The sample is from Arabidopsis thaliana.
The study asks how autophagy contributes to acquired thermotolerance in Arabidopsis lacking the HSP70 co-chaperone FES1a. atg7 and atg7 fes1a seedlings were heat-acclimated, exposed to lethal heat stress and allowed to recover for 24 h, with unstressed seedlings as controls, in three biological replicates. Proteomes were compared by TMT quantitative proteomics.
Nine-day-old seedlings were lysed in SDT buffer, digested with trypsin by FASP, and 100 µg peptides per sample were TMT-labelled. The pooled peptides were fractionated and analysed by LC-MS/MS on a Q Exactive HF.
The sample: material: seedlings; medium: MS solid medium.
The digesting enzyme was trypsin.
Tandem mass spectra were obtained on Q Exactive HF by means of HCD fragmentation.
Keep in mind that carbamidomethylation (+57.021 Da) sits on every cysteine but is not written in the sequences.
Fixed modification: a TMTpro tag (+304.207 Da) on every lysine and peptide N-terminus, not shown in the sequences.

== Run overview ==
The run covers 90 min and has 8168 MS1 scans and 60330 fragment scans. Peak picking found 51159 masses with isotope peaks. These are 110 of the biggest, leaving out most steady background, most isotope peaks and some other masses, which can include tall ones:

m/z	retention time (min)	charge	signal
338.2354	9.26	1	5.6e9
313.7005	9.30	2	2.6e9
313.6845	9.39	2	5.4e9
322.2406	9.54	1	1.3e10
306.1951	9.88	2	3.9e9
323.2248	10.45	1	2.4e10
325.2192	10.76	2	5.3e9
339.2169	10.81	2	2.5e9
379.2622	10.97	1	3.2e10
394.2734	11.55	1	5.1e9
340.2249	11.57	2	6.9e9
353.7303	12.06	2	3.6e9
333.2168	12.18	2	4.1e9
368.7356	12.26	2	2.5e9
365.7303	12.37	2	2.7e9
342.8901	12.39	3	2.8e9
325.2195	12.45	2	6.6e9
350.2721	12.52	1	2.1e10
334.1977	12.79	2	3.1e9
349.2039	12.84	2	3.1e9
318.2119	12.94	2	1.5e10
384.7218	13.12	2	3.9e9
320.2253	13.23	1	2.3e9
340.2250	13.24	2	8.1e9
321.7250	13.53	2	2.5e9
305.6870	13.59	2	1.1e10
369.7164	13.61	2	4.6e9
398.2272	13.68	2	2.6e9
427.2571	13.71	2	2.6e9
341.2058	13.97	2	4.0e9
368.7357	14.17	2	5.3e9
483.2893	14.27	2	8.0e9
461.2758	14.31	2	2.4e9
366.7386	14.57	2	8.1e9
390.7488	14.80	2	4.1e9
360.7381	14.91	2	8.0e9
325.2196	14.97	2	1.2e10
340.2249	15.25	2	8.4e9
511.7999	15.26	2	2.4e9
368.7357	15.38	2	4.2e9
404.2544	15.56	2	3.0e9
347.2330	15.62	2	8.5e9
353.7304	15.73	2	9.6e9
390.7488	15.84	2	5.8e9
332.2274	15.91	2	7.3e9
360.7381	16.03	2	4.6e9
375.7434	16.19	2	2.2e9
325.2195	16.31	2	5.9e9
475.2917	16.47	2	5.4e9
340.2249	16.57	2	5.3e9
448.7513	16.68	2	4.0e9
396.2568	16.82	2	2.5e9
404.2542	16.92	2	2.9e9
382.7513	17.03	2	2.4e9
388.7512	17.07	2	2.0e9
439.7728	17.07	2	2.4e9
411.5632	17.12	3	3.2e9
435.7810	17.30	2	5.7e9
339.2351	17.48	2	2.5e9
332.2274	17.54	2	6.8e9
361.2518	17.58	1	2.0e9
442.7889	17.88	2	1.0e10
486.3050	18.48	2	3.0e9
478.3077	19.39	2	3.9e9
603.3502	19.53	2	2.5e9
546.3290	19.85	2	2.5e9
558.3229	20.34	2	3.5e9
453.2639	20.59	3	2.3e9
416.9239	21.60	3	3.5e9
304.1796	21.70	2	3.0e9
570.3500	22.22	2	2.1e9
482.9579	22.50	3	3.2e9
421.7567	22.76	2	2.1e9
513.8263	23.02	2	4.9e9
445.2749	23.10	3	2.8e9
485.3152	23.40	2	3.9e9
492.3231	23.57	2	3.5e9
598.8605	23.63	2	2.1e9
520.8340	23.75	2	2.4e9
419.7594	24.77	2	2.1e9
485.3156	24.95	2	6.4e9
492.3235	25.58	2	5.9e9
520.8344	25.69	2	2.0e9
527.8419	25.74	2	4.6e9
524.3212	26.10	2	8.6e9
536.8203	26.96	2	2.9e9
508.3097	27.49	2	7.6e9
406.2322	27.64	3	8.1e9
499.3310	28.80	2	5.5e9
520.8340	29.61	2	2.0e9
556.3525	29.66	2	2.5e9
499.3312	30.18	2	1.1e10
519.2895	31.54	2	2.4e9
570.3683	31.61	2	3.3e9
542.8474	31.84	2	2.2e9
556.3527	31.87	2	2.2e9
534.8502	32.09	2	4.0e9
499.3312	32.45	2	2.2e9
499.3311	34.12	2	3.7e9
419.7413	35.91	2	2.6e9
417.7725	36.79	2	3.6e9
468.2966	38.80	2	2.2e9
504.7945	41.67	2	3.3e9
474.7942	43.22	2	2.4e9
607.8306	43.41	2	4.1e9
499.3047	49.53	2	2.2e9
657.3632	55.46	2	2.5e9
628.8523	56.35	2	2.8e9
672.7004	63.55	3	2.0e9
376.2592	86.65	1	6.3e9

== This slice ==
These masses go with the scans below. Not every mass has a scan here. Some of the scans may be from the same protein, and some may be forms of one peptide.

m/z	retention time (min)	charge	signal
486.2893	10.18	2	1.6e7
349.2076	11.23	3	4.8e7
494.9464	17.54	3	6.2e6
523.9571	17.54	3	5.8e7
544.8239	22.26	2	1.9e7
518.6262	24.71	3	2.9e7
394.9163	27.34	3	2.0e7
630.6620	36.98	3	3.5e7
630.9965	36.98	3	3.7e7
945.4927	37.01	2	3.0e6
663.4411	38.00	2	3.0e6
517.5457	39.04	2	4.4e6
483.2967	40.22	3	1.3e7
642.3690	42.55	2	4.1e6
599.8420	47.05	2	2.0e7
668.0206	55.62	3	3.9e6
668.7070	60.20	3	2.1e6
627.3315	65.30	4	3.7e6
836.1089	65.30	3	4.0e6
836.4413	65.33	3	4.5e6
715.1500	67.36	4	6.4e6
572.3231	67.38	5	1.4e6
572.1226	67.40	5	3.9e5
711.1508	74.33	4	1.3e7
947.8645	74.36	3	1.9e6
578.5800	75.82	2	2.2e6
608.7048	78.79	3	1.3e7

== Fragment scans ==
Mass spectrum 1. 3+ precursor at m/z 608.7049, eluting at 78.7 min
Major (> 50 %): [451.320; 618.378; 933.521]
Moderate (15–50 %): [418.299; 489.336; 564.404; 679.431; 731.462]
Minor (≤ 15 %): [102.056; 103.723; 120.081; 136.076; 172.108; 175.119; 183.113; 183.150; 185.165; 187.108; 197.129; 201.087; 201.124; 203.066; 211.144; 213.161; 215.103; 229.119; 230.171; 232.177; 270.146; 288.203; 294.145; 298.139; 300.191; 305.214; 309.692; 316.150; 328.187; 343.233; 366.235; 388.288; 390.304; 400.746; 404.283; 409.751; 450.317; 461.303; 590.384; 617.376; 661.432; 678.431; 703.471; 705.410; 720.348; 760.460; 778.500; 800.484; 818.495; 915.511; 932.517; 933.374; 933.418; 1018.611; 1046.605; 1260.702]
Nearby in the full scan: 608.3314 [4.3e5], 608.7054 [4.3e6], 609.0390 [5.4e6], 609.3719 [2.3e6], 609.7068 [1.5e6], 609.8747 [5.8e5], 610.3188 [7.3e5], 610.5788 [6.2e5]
Suggested sequence: LAEISDLVDLK
Confidence: high
From: NAD(P)-binding Rossmann-fold superfamily protein (At3g20790, A0A384L043)
Peak labels:
immonium E: 102.06
internal-IS-H2O: 183.11
internal-LV-CO: 185.17
internal-VD-CO: 187.11
internal-AE: 201.09
internal-IS: 201.12
internal-SD: 203.07
internal-LV: 213.16
internal-VD: 215.10
internal-DL: 229.12
internal-ISD-H2O: 298.14
tag ion: 305.21
internal-ISD: 316.15
internal-DLV: 328.19
a1: 390.30
b1: 418.30
y1: 451.32
b2: 489.34
y2: 564.40
a3: 590.38
b3: 618.38
y3: 679.43
a4: 703.47
b4: 731.46
y4: 778.50
b5-H2O: 800.48
b5: 818.50
b6-H2O: 915.51
b6: 933.52
a7: 1018.61
b7: 1046.61
b9: 1260.70

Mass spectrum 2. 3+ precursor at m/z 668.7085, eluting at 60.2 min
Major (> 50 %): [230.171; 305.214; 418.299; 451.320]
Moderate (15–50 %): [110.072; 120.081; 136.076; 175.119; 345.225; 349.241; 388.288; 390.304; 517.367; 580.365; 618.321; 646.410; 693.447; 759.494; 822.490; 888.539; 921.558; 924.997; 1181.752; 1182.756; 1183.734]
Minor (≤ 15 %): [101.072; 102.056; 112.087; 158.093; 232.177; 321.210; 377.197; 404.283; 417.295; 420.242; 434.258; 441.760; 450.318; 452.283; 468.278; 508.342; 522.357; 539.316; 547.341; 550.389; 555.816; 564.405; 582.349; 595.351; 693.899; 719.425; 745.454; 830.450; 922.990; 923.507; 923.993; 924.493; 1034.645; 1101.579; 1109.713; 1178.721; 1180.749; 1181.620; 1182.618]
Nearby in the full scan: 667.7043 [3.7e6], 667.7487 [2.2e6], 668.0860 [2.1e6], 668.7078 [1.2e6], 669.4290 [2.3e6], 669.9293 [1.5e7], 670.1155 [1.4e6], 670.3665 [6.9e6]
Suggested sequence: LEISRPSLADASDIGR
Confidence: fairly high
From: hypothetical protein (AT9943_LOCUS22923, A0A7G2FIF1)
Peak labels:
immonium E: 102.06
immonium R-NH3: 112.09
y1-NH3: 158.09
y1: 175.12
tag ion: 305.21
y3: 345.23
a1: 390.30
b1: 418.30
b5++: 452.28
b2: 547.34
y6: 618.32
b10++: 693.90
b13++: 830.45

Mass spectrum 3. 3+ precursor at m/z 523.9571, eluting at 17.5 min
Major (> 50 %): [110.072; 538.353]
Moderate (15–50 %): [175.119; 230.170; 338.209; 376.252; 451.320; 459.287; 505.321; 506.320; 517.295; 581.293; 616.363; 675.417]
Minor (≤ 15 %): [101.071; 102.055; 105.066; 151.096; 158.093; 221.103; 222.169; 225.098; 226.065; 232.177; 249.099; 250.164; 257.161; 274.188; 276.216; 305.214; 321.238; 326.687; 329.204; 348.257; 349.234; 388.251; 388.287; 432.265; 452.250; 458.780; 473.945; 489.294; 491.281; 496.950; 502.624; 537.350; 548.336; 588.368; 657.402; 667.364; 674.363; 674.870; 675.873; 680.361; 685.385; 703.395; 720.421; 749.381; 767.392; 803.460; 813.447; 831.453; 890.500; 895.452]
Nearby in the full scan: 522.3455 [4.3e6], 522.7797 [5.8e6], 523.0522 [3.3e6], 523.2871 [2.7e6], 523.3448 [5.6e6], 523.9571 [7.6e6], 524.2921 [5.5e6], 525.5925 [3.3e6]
Suggested sequence: M(+15.99)EVSQHSK
Confidence: high
From: Large ribosomal subunit protein eL43y (RPL37AC, Q8RXU5)
Peak labels:
immonium Q: 101.07
immonium E: 102.06
immonium H: 110.07
internal-HS: 225.10
tag ion: 305.21
y3-H2O++: 329.20
y3++: 338.21
y1: 451.32
b1: 452.25
prec-CH4SO+++: 502.62
b2-CH4SO: 517.30
y2: 538.35
b2: 581.29
b3-CH4SO: 616.36
y3-H2O: 657.40
y3: 675.42
b3: 680.36
b4-CH4SO: 703.40
b4-H2O: 749.38
b4: 767.39
b5-CH4SO: 831.45
y5: 890.50
b5: 895.45

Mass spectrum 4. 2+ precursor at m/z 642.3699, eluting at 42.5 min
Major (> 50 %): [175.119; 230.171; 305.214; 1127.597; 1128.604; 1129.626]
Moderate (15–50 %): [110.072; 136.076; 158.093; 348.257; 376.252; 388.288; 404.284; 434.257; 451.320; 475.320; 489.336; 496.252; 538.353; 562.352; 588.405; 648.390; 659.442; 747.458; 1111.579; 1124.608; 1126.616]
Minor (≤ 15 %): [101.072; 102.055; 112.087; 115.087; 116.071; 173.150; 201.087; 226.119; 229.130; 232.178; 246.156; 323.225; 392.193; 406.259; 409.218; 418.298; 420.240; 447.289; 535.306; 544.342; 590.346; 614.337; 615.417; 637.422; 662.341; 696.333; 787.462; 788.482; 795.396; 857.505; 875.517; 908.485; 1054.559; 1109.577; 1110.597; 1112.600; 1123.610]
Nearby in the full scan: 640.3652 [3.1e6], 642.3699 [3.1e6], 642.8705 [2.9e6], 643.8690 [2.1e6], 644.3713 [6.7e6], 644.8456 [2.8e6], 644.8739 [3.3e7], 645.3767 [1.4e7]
Suggested sequence: AIVAESYAR
Confidence: high
From: 3-isopropylmalate dehydratase small subunit 2 (SSU2, Q9ZW84)
Peak labels:
immonium E: 102.06
immonium R-NH3: 112.09
immonium Y: 136.08
y1-NH3: 158.09
y1: 175.12
y2-NH3: 229.13
y2: 246.16
tag ion: 305.21
a1: 348.26
b1: 376.25
y3-NH3: 392.19
y3: 409.22
b2: 489.34
y4: 496.25
b3: 588.41
b4: 659.44
y6: 696.33
b5: 788.48
y7: 795.40
b6-H2O: 857.51
b6: 875.52
y8: 908.49

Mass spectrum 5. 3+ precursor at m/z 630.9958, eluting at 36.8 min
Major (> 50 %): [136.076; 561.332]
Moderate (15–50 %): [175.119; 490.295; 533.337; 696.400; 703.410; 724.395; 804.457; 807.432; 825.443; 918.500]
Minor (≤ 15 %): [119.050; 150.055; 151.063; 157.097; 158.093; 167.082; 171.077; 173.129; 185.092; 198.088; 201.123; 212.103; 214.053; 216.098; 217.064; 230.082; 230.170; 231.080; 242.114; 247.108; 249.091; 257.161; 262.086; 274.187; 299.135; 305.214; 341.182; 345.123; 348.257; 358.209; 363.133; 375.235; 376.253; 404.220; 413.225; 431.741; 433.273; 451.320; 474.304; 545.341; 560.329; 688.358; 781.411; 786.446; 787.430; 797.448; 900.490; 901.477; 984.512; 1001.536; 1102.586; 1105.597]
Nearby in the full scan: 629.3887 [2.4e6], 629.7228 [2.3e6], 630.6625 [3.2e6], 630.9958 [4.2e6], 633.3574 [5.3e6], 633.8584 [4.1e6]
Suggested sequence: AGGAYTM(+15.99)NTASAVTVR via the M+1 peak
Confidence: high
From: Large ribosomal subunit protein eL43y (RPL37AC, Q8RXU5) (or a close relative)
Peak labels:
immonium Y: 136.08
y1-NH3: 158.09
internal-VT-CO: 173.13
y1: 175.12
internal-NT-H2O: 198.09
internal-VT: 201.12
internal-NT: 216.10
internal-TM(+15.99)-H2O: 231.08
internal-TM(+15.99): 249.09
y2-NH3: 257.16
internal-M(+15.99)N: 262.09
y2: 274.19
tag ion: 305.21
internal-TM(+15.99)N-H2O: 345.12
a1: 348.26
y3-NH3: 358.21
internal-TM(+15.99)N: 363.13
y3: 375.24
b1: 376.25
b2: 433.27
y4: 474.30
b3: 490.30
a4: 533.34
y5: 545.34
b4: 561.33
a5: 696.40
y7: 703.41
b5: 724.40
y8-H2O: 786.45
y8-NH3: 787.43
a6: 797.45
y8: 804.46
b6-H2O: 807.43
b6: 825.44
y9-H2O: 900.49
y9-NH3: 901.48
y9: 918.50
y10-CH4SO: 1001.54
y11-CH4SO: 1102.59

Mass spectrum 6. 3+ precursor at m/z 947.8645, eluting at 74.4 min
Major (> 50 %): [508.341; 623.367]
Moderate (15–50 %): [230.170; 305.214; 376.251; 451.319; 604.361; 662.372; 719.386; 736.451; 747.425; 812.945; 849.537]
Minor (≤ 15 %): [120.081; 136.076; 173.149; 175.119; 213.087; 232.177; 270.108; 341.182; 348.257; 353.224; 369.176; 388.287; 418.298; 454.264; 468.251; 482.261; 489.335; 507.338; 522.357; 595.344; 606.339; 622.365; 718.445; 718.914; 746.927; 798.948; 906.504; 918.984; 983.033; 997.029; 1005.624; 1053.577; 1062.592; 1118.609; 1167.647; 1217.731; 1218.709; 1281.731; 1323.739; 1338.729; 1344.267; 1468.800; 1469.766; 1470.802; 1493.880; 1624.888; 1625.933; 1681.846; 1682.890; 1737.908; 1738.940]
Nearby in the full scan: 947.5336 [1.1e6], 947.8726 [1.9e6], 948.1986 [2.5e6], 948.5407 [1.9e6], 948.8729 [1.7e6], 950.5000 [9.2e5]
Suggested sequence: ALDDGKDLGMPDGVLIN(+0.98)GK
Confidence: high
From: Monocopper oxidase-like protein SKU5 (SKU5, Q9SU40)
Peak labels:
internal-PD: 213.09
internal-PDG: 270.11
tag ion: 305.21
a1: 348.26
internal-PDGV: 369.18
b1: 376.25
y1: 451.32
internal-PDGVL: 482.26
b2: 489.34
y2: 508.34
internal-PDGVLI: 595.34
b3: 604.36
y3-NH3: 606.34
y3: 623.37
b7++: 662.37
y4-H2O: 718.45
b8++: 718.91
b4: 719.39
y4: 736.45
b9++: 747.43
b10++: 812.95
y5: 849.54
b12++: 918.98
b14++: 997.03
y7: 1005.62
b15++: 1053.58
b7: 1323.74
b10: 1624.89

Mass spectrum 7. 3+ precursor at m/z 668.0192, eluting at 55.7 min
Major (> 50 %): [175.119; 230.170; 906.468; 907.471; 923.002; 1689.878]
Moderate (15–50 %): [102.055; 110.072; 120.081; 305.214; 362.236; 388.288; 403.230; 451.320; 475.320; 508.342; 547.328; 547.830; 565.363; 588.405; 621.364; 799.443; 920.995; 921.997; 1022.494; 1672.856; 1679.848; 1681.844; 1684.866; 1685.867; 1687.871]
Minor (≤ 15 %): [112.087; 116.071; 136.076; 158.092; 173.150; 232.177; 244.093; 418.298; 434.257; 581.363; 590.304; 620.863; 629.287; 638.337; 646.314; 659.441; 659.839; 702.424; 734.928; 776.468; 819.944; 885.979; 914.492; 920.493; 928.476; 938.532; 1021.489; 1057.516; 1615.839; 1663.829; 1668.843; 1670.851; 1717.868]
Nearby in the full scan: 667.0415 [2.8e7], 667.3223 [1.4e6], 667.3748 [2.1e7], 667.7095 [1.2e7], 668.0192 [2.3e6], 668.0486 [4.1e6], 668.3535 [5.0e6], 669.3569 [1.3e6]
Suggested sequence: LYSMEEAATHNK
Confidence: fairly high
From: Cytochrome b5 isoform A (CB5-A, Q9FDW8)
Peak labels:
immonium E: 102.06
immonium H: 110.07
immonium Y: 136.08
tag ion: 305.21
b1: 418.30
y1: 451.32
y2: 565.36
b2: 581.36
y3: 702.42
b4: 799.44
b5: 928.48
b6: 1057.52

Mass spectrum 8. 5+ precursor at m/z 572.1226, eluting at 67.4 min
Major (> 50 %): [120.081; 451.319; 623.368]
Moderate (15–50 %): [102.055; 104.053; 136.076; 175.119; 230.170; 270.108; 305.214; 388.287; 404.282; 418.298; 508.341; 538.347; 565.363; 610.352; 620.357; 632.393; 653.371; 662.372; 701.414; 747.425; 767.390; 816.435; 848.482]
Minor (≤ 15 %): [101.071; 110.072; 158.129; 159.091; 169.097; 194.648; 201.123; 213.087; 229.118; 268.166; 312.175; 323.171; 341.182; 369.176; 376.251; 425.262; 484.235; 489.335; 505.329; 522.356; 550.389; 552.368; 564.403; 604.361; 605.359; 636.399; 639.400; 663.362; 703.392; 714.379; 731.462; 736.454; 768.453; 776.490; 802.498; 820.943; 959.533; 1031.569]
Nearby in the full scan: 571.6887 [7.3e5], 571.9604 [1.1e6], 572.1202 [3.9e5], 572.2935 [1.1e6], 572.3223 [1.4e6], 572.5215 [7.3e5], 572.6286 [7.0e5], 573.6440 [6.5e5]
Against scan 6, this peptide measures about 15.00 Da heavier. Shared peaks include that scan's b1, b2, b3, b7++, b9++, y1 and y2.
Suggested sequence: ALDDGKDLGM(+15.99)PDGVLINGK
Confidence: fairly high
From: Monocopper oxidase-like protein SKU5 (SKU5, Q9SU40)
Peak labels:
immonium M: 104.05
internal-PDG: 270.11
tag ion: 305.21
internal-PDGV: 369.18
b1: 376.25
y1: 451.32
b2: 489.34
y2: 508.34
b3: 604.36
y3-NH3: 605.36
b7-H2O++: 653.37
b7++: 662.37
b9++: 747.43
y13-NH3++: 816.44
b10++: 820.94
Likely also present: VTDM(+15.99)MYDLIHR (3+), giving y1 175.12, y2 312.18, y3 425.26, b2 505.33, y4 538.35, b3 620.36, b4 767.39

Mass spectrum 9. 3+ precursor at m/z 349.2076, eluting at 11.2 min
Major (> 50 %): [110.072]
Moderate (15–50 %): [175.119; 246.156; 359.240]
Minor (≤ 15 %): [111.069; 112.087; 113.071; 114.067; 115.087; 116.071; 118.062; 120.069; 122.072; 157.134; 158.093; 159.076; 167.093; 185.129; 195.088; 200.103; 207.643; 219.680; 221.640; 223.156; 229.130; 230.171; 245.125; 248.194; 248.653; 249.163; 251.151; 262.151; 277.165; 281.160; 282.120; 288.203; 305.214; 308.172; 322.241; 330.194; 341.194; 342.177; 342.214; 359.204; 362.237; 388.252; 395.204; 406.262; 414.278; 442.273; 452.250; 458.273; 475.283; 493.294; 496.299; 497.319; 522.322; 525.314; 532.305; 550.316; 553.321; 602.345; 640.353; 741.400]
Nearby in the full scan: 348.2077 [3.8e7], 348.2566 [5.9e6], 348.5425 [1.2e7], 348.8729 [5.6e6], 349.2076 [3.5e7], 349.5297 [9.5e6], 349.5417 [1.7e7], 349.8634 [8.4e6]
Suggested sequence: TSGHIAR
Confidence: high
From: F10A5.22 (Q9LQZ9)
Peak labels:
immonium H: 110.07
immonium R-NH3: 112.09
internal-IA-CO: 157.13
y1-NH3: 158.09
internal-GH-CO: 167.09
y1: 175.12
internal-IA: 185.13
internal-GH: 195.09
internal-HI-CO: 223.16
y2-NH3: 229.13
y2: 246.16
y4++: 248.65
internal-HI: 251.15
y5++: 277.17
internal-SGH: 282.12
tag ion: 305.21
internal-GHI: 308.17
y3-NH3: 342.21
y3: 359.24
internal-SGHI: 395.20
b1: 406.26
b2-H2O: 475.28
b2: 493.29
y4: 496.30
a3: 522.32
b3-H2O: 532.31
b3: 550.32
y5: 553.32
y6: 640.35

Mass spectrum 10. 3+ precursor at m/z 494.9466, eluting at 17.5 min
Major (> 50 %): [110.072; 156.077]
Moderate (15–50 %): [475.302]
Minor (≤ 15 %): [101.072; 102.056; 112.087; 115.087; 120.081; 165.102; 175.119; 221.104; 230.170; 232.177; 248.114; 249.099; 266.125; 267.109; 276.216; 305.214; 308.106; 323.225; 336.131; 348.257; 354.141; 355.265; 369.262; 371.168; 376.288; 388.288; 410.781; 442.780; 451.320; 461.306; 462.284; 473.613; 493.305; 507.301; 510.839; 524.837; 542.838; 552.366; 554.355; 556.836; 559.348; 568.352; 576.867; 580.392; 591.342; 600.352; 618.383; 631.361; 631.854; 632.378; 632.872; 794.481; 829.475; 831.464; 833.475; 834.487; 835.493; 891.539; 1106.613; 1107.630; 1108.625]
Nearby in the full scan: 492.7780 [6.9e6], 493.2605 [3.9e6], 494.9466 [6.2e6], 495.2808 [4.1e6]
Suggested sequence: KM(+15.99)EVSQH
Confidence: high
From: Large ribosomal subunit protein eL43y (RPL37AC, Q8RXU5) (or a close relative)
Peak labels:
immonium Q: 101.07
immonium E: 102.06
immonium H: 110.07
y1: 156.08
y2-H2O: 266.13
y2-NH3: 267.11
tag ion: 305.21
y3-NH3: 354.14
b1++: 369.26
y3: 371.17
b2++: 442.78
prec-CH4SO+++: 473.61
b3++: 507.30
b4++: 556.84
b5-H2O++: 591.34
b5++: 600.35

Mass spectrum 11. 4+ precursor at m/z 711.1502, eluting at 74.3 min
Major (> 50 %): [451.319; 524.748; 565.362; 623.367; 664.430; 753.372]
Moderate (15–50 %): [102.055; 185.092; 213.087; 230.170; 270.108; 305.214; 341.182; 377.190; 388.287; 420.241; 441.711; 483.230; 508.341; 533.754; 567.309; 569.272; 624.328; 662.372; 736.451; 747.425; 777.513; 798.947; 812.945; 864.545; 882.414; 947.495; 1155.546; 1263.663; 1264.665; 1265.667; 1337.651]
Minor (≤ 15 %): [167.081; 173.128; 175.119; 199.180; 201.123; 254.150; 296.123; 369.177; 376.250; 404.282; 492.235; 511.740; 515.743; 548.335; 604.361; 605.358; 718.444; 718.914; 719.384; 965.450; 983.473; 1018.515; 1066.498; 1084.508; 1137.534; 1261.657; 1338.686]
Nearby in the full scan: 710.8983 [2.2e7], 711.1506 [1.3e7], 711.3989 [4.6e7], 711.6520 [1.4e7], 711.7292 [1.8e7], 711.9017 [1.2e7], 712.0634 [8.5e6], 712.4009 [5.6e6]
Same neutral mass as scan 6, at another charge and at about the same time. Recurring here: that scan's b7++, b8++, b9++, b10++, y1, y2, y3 and y4.
Suggested sequence: ALDDGKDLGMPDGVLIN(+0.98)GK
Confidence: high
From: Monocopper oxidase-like protein SKU5 (SKU5, Q9SU40)
Peak labels:
internal-PDG: 270.11
tag ion: 305.21
internal-PDGV: 369.18
b1: 376.25
y1: 451.32
y2: 508.34
b3: 604.36
y3-H2O: 605.36
y3: 623.37
b7++: 662.37
y4-H2O: 718.44
b8++: 718.91
b4: 719.38
y4: 736.45
b9++: 747.43
b10++: 812.95
b13++: 947.50

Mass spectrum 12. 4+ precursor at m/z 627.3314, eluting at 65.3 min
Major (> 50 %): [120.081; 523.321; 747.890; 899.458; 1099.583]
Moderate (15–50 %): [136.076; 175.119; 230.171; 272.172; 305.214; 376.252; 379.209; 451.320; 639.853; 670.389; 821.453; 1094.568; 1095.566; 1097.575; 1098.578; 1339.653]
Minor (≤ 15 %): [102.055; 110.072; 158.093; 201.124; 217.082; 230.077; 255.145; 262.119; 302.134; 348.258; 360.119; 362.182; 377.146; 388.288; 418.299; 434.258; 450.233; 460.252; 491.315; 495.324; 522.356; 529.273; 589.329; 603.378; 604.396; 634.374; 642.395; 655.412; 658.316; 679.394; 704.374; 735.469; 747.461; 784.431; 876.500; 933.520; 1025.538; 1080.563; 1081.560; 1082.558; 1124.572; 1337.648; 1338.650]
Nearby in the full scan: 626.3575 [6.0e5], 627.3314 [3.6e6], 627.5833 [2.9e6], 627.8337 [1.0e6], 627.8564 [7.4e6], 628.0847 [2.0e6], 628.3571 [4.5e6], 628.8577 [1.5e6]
Suggested sequence: AFFNDISETSKEQEPR
Confidence: high
From: NAD(P)-binding Rossmann-fold superfamily protein (At3g20790, A0A384L043)
Peak labels:
immonium E: 102.06
immonium F: 120.08
y1-NH3: 158.09
y1: 175.12
internal-IS: 201.12
internal-SE: 217.08
internal-ND: 230.08
y2-NH3: 255.15
internal-FN: 262.12
y2: 272.17
tag ion: 305.21
a1: 348.26
b1: 376.25
internal-FND: 377.15
a2: 495.32
b2: 523.32
y4: 529.27
y7++: 589.33
y8++: 639.85
a3: 642.40
y5: 658.32
b3: 670.39
y9++: 704.37
y10++: 747.89
b4: 784.43
b5: 899.46
b7-H2O: 1081.56
b7-NH3: 1082.56
b7: 1099.58

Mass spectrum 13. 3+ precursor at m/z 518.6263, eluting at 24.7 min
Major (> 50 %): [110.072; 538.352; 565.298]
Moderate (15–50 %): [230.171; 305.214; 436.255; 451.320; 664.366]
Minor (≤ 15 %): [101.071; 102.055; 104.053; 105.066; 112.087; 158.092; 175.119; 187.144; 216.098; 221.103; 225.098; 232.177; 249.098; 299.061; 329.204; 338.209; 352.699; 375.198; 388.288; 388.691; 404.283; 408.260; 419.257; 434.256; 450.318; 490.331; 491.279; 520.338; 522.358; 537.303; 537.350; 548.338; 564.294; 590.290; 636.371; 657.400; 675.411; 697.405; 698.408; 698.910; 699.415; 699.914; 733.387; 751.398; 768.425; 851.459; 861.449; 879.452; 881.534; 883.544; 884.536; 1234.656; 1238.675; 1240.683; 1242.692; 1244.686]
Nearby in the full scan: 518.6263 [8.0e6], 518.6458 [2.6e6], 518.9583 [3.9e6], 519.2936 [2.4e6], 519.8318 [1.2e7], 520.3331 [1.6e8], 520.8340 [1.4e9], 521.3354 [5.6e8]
Against scan 3, this peptide measures about 15.99 Da lighter. Recurring here: scan 3's y1, y2, y3 and y3++. Moved by the same mass: that scan's b1 to 436.26, b2 to 565.30, b3 to 664.37, b4 to 751.40, b5 to 879.45.
Suggested sequence: MEVSQHSK
Confidence: high
From: Large ribosomal subunit protein eL43y (RPL37AC, Q8RXU5)
Peak labels:
immonium Q: 101.07
immonium E: 102.06
immonium M: 104.05
immonium H: 110.07
internal-SQ: 216.10
internal-HS: 225.10
tag ion: 305.21
y3-H2O++: 329.20
y3++: 338.21
a1: 408.26
b1: 436.26
y1: 451.32
y2-H2O: 520.34
a2: 537.30
y2: 538.35
b2: 565.30
a3: 636.37
y3-H2O: 657.40
b3: 664.37
y3: 675.41
b4-H2O: 733.39
b4: 751.40
a5: 851.46
b5-H2O: 861.45
b5: 879.45

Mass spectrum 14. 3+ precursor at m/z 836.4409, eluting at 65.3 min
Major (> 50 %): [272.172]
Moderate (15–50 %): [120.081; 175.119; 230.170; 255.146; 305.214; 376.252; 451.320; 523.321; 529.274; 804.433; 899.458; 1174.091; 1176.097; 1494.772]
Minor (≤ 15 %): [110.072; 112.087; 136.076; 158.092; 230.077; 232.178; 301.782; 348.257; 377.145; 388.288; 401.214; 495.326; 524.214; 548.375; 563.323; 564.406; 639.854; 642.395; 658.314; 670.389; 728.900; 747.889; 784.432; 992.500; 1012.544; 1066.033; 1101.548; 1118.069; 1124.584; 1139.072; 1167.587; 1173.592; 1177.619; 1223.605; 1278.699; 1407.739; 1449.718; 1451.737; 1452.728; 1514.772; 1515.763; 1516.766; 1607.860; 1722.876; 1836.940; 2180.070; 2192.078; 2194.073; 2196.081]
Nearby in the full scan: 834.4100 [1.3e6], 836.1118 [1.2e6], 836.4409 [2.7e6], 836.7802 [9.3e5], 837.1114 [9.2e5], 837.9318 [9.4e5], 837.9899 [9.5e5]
Suggested sequence: AFFNDISETSKEQEPR via the M+1 peak
Confidence: high
From: NAD(P)-binding Rossmann-fold superfamily protein (At3g20790, A0A384L043)
Peak labels:
immonium R-NH3: 112.09
immonium F: 120.08
y1-NH3: 158.09
y1: 175.12
internal-ND: 230.08
y2-NH3: 255.15
y2: 272.17
tag ion: 305.21
a1: 348.26
b1: 376.25
internal-FND: 377.15
y3: 401.21
a2: 495.33
b2: 523.32
internal-FFND: 524.21
y4: 529.27
y8++: 639.85
a3: 642.40
y5: 658.31
b3: 670.39
y10++: 747.89
b4: 784.43
y11++: 804.43
b5: 899.46
y14++: 992.50
b6: 1012.54
y15++: 1066.03
b14++: 1118.07
y8: 1278.70
y9: 1407.74
y10: 1494.77
y11: 1607.86
y12: 1722.88
y13: 1836.94

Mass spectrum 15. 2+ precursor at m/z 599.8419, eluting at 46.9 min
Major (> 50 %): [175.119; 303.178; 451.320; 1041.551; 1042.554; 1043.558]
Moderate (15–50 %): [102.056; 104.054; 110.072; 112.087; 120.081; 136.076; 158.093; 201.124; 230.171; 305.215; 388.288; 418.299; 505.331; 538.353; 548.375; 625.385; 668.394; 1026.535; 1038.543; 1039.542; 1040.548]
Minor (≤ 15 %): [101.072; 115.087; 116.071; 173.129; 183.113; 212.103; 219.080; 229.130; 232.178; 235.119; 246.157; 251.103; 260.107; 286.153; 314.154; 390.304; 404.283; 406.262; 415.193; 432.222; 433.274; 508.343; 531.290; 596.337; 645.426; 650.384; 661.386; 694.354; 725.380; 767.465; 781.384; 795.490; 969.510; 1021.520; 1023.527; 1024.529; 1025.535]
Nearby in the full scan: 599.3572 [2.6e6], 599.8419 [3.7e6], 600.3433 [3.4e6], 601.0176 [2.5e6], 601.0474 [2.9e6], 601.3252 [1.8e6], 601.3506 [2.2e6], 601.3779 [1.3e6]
Suggested sequence: LSYVEGAR
Confidence: high
From: NAD(P)-binding Rossmann-fold superfamily protein (At3g20790, A0A384L043)
Peak labels:
immonium E: 102.06
immonium R-NH3: 112.09
immonium Y: 136.08
y1-NH3: 158.09
y1: 175.12
y2-NH3: 229.13
y2: 246.16
y3-NH3: 286.15
y3: 303.18
tag ion: 305.22
a1: 390.30
y4-NH3: 415.19
b1: 418.30
y4: 432.22
b2: 505.33
y5: 531.29
b3-H2O: 650.38
b3: 668.39
y6: 694.35
b4: 767.47
y7: 781.38

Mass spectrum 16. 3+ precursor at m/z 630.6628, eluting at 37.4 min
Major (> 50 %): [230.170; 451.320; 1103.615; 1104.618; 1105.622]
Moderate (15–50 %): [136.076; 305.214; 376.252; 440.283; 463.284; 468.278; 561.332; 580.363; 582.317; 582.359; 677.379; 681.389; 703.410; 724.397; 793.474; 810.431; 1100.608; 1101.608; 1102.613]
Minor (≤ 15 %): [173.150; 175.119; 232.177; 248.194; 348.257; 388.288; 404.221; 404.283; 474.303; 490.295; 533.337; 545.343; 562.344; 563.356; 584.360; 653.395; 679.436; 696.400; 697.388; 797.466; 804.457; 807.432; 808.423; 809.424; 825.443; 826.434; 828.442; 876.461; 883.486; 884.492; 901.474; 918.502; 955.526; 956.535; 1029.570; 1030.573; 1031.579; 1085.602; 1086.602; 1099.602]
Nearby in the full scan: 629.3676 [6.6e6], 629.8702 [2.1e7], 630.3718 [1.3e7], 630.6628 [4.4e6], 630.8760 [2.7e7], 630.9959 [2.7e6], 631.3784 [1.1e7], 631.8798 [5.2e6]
Suggested sequence: AGGAYTM(+15.99)NTASAVTVR
Confidence: high
From: Large ribosomal subunit protein eL43y (RPL37AC, Q8RXU5) (or a close relative)
Peak labels:
immonium Y: 136.08
y1: 175.12
tag ion: 305.21
a1: 348.26
b1: 376.25
y4: 474.30
b3: 490.30
a4: 533.34
y5: 545.34
b4: 561.33
a5: 696.40
y7: 703.41
b5: 724.40
y8: 804.46
b6-H2O: 807.43
b6: 825.44
y9-NH3: 901.47
y9: 918.50

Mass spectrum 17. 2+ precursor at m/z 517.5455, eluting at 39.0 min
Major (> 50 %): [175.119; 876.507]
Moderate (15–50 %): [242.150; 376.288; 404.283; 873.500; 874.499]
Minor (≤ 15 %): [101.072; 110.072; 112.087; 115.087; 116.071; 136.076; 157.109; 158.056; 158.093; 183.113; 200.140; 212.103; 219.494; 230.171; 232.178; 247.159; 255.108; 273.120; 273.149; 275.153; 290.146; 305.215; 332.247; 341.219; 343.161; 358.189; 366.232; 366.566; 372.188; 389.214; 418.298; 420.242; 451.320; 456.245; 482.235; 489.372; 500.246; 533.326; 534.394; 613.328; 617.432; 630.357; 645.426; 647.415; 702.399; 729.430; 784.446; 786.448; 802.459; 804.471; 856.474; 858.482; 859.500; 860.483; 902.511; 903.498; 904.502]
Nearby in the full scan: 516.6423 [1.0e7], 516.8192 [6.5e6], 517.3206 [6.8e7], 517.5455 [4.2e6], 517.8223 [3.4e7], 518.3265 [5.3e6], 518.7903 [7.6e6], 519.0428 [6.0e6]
Suggested sequence: unidentified

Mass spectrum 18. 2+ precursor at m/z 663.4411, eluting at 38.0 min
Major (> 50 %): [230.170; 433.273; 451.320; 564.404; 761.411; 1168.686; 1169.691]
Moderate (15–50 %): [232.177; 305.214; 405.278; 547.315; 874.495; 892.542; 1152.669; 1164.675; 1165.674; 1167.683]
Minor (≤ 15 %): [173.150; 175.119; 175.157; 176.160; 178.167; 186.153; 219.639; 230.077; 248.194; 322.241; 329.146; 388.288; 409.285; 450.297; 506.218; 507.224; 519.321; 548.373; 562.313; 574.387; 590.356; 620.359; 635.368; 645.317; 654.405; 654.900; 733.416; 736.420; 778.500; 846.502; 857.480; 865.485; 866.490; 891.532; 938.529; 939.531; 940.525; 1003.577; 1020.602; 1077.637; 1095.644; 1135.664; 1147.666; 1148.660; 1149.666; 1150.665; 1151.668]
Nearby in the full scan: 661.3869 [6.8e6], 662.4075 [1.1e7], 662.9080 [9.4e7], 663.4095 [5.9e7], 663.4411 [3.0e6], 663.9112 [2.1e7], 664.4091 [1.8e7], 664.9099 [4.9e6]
Suggested sequence: no peptide assigned

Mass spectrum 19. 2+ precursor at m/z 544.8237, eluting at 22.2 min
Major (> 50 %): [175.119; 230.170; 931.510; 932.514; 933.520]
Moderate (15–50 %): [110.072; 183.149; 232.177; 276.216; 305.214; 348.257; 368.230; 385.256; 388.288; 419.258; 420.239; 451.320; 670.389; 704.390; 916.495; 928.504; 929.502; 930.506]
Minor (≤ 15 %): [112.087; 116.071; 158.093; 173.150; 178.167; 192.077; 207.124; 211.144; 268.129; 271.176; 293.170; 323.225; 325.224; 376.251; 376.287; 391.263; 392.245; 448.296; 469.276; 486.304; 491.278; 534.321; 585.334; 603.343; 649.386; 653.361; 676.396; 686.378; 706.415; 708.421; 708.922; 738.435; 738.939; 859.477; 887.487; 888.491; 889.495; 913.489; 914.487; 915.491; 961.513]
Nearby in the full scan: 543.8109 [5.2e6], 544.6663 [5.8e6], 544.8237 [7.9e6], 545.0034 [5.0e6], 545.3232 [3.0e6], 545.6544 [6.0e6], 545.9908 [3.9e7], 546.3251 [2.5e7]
Suggested sequence: NPSTPIR
Confidence: fairly high
From: Monocopper oxidase-like protein SKU5 (SKU5, Q9SU40)
Peak labels:
immonium R-NH3: 112.09
y1-NH3: 158.09
y1: 175.12
y2-NH3: 271.18
tag ion: 305.21
y3-NH3: 368.23
y3: 385.26
a1: 391.26
b1: 419.26
y4-NH3: 469.28
y4: 486.30
b3-H2O: 585.33
b3: 603.34
y6-NH3: 653.36
y6: 670.39
a4: 676.40
b4-H2O: 686.38
b4: 704.39

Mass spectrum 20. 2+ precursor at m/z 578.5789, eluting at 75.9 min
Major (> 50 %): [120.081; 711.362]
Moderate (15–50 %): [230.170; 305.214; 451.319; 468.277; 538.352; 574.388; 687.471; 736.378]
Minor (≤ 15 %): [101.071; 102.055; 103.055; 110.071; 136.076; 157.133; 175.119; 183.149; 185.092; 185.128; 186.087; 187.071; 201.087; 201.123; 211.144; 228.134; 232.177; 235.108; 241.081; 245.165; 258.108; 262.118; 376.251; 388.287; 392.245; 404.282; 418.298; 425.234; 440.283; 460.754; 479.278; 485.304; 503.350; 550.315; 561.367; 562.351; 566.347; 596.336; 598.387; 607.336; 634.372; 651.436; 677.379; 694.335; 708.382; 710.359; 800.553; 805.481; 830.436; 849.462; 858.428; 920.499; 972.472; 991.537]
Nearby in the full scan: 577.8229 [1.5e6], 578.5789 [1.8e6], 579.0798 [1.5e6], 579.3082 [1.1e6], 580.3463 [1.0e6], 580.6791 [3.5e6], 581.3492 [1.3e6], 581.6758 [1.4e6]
Suggested sequence: no peptide assigned

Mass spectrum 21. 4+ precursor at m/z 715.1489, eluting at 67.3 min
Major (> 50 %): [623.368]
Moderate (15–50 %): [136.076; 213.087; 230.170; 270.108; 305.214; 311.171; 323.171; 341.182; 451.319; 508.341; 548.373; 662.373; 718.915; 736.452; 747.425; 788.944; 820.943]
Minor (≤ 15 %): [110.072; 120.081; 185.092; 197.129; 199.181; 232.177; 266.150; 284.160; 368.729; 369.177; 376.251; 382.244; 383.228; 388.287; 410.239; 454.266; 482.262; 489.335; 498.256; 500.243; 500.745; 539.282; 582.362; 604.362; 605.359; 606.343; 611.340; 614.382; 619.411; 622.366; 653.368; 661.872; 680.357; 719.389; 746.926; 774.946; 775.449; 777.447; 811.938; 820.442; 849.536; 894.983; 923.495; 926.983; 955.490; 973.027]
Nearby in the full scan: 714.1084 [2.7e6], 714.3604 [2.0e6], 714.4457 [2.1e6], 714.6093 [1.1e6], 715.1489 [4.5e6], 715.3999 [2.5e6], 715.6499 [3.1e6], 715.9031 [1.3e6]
Against scan 8, the neutral mass is about 0.99 Da heavier. Shared peaks include that scan's b1, b2, b3, b7++, b9++, b10++, y1 and y2.
Suggested sequence: ALDDGKDLGM(+15.99)PDGVLIN(+0.98)GK
Confidence: high
From: Monocopper oxidase-like protein SKU5 (SKU5, Q9SU40)
Peak labels:
internal-PD-CO: 185.09
internal-PD: 213.09
internal-PDG: 270.11
tag ion: 305.21
y4++: 368.73
internal-PDGV: 369.18
b1: 376.25
y1: 451.32
internal-PDGVL: 482.26
b2: 489.34
y2: 508.34
b3: 604.36
y3-H2O: 605.36
y3-NH3: 606.34
y3: 623.37
b7-H2O++: 653.37
b7++: 662.37
b8++: 718.92
b4: 719.39
y4: 736.45
b9++: 747.43
b10-H2O++: 811.94
b10++: 820.94
y5: 849.54
b12++: 926.98
b13++: 955.49

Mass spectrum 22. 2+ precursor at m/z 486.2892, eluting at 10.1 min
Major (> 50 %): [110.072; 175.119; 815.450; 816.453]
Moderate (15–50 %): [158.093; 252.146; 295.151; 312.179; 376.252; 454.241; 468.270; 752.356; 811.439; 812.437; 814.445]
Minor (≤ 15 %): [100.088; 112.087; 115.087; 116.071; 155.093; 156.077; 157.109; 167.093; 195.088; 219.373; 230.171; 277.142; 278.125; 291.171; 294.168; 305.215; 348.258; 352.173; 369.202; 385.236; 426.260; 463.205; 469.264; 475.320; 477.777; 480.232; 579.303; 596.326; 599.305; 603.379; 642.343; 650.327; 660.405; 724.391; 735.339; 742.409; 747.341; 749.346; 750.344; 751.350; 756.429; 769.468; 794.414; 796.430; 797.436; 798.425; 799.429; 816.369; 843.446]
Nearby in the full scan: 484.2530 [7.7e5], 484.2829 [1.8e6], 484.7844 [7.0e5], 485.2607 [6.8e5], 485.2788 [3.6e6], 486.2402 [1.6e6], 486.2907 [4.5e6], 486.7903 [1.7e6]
Suggested sequence: no reliable match

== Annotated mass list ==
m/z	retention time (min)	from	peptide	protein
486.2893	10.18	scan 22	unknown	-
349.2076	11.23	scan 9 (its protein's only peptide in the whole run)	TSGHIAR	F10A5.22 (Q9LQZ9) (rests on one peptide)
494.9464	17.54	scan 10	KM(+15.99)EVSQH	RPL37AC (or a close relative)
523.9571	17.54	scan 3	M(+15.99)EVSQHSK	RPL37AC
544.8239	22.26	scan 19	NPSTPIR	SKU5
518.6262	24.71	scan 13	MEVSQHSK	RPL37AC
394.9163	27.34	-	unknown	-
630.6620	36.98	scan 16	AGGAYTM(+15.99)NTASAVTVR	RPL37AC (or a close relative)
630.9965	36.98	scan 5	AGGAYTM(+15.99)NTASAVTVR via the M+1 peak	RPL37AC (or a close relative)
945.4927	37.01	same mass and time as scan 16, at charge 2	AGGAYTM(+15.99)NTASAVTVR	RPL37AC (or a close relative)
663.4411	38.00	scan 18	unknown	-
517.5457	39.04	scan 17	unknown	-
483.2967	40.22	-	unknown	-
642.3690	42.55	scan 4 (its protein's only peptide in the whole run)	AIVAESYAR	SSU2 (rests on one peptide)
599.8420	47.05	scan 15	LSYVEGAR	NAD(P)-binding Rossmann-fold superfamily protein (A0A384L043)
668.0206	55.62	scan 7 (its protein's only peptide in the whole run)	LYSMEEAATHNK	CB5-A (rests on one peptide)
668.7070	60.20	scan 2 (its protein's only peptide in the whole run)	LEISRPSLADASDIGR	hypothetical protein (A0A7G2FIF1) (rests on one peptide)
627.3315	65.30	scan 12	AFFNDISETSKEQEPR	NAD(P)-binding Rossmann-fold superfamily protein (A0A384L043)
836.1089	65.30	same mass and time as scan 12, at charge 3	AFFNDISETSKEQEPR	NAD(P)-binding Rossmann-fold superfamily protein (A0A384L043)
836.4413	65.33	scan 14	AFFNDISETSKEQEPR via the M+1 peak	NAD(P)-binding Rossmann-fold superfamily protein (A0A384L043)
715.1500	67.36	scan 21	ALDDGKDLGM(+15.99)PDGVLIN(+0.98)GK	SKU5
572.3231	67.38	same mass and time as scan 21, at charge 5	ALDDGKDLGM(+15.99)PDGVLIN(+0.98)GK	SKU5
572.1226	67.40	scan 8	ALDDGKDLGM(+15.99)PDGVLINGK	SKU5
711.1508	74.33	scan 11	ALDDGKDLGMPDGVLIN(+0.98)GK	SKU5
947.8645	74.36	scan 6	ALDDGKDLGMPDGVLIN(+0.98)GK	SKU5
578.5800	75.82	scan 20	unknown	-
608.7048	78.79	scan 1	LAEISDLVDLK	NAD(P)-binding Rossmann-fold superfamily protein (A0A384L043)

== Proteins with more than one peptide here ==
- Scans 1, 12, 14 and 15: 3 peptides of NAD(P)-binding Rossmann-fold superfamily protein (At3g20790, A0A384L043). These scans cover residues 26-36 and 308-331 of its 355 residues.
- Scans 3, 5, 10, 13 and 16: 3 peptides of Large ribosomal subunit protein eL43y (RPL37AC, Q8RXU5). These scans cover residues 28-36 and 65-80 of its 92 residues. 2 of the peptides could also come from a close relative.
- Scans 6, 8, 11, 19 and 21: 2 peptides of Monocopper oxidase-like protein SKU5 (SKU5, Q9SU40). These scans cover residues 176-194 and 392-398 of its 587 residues.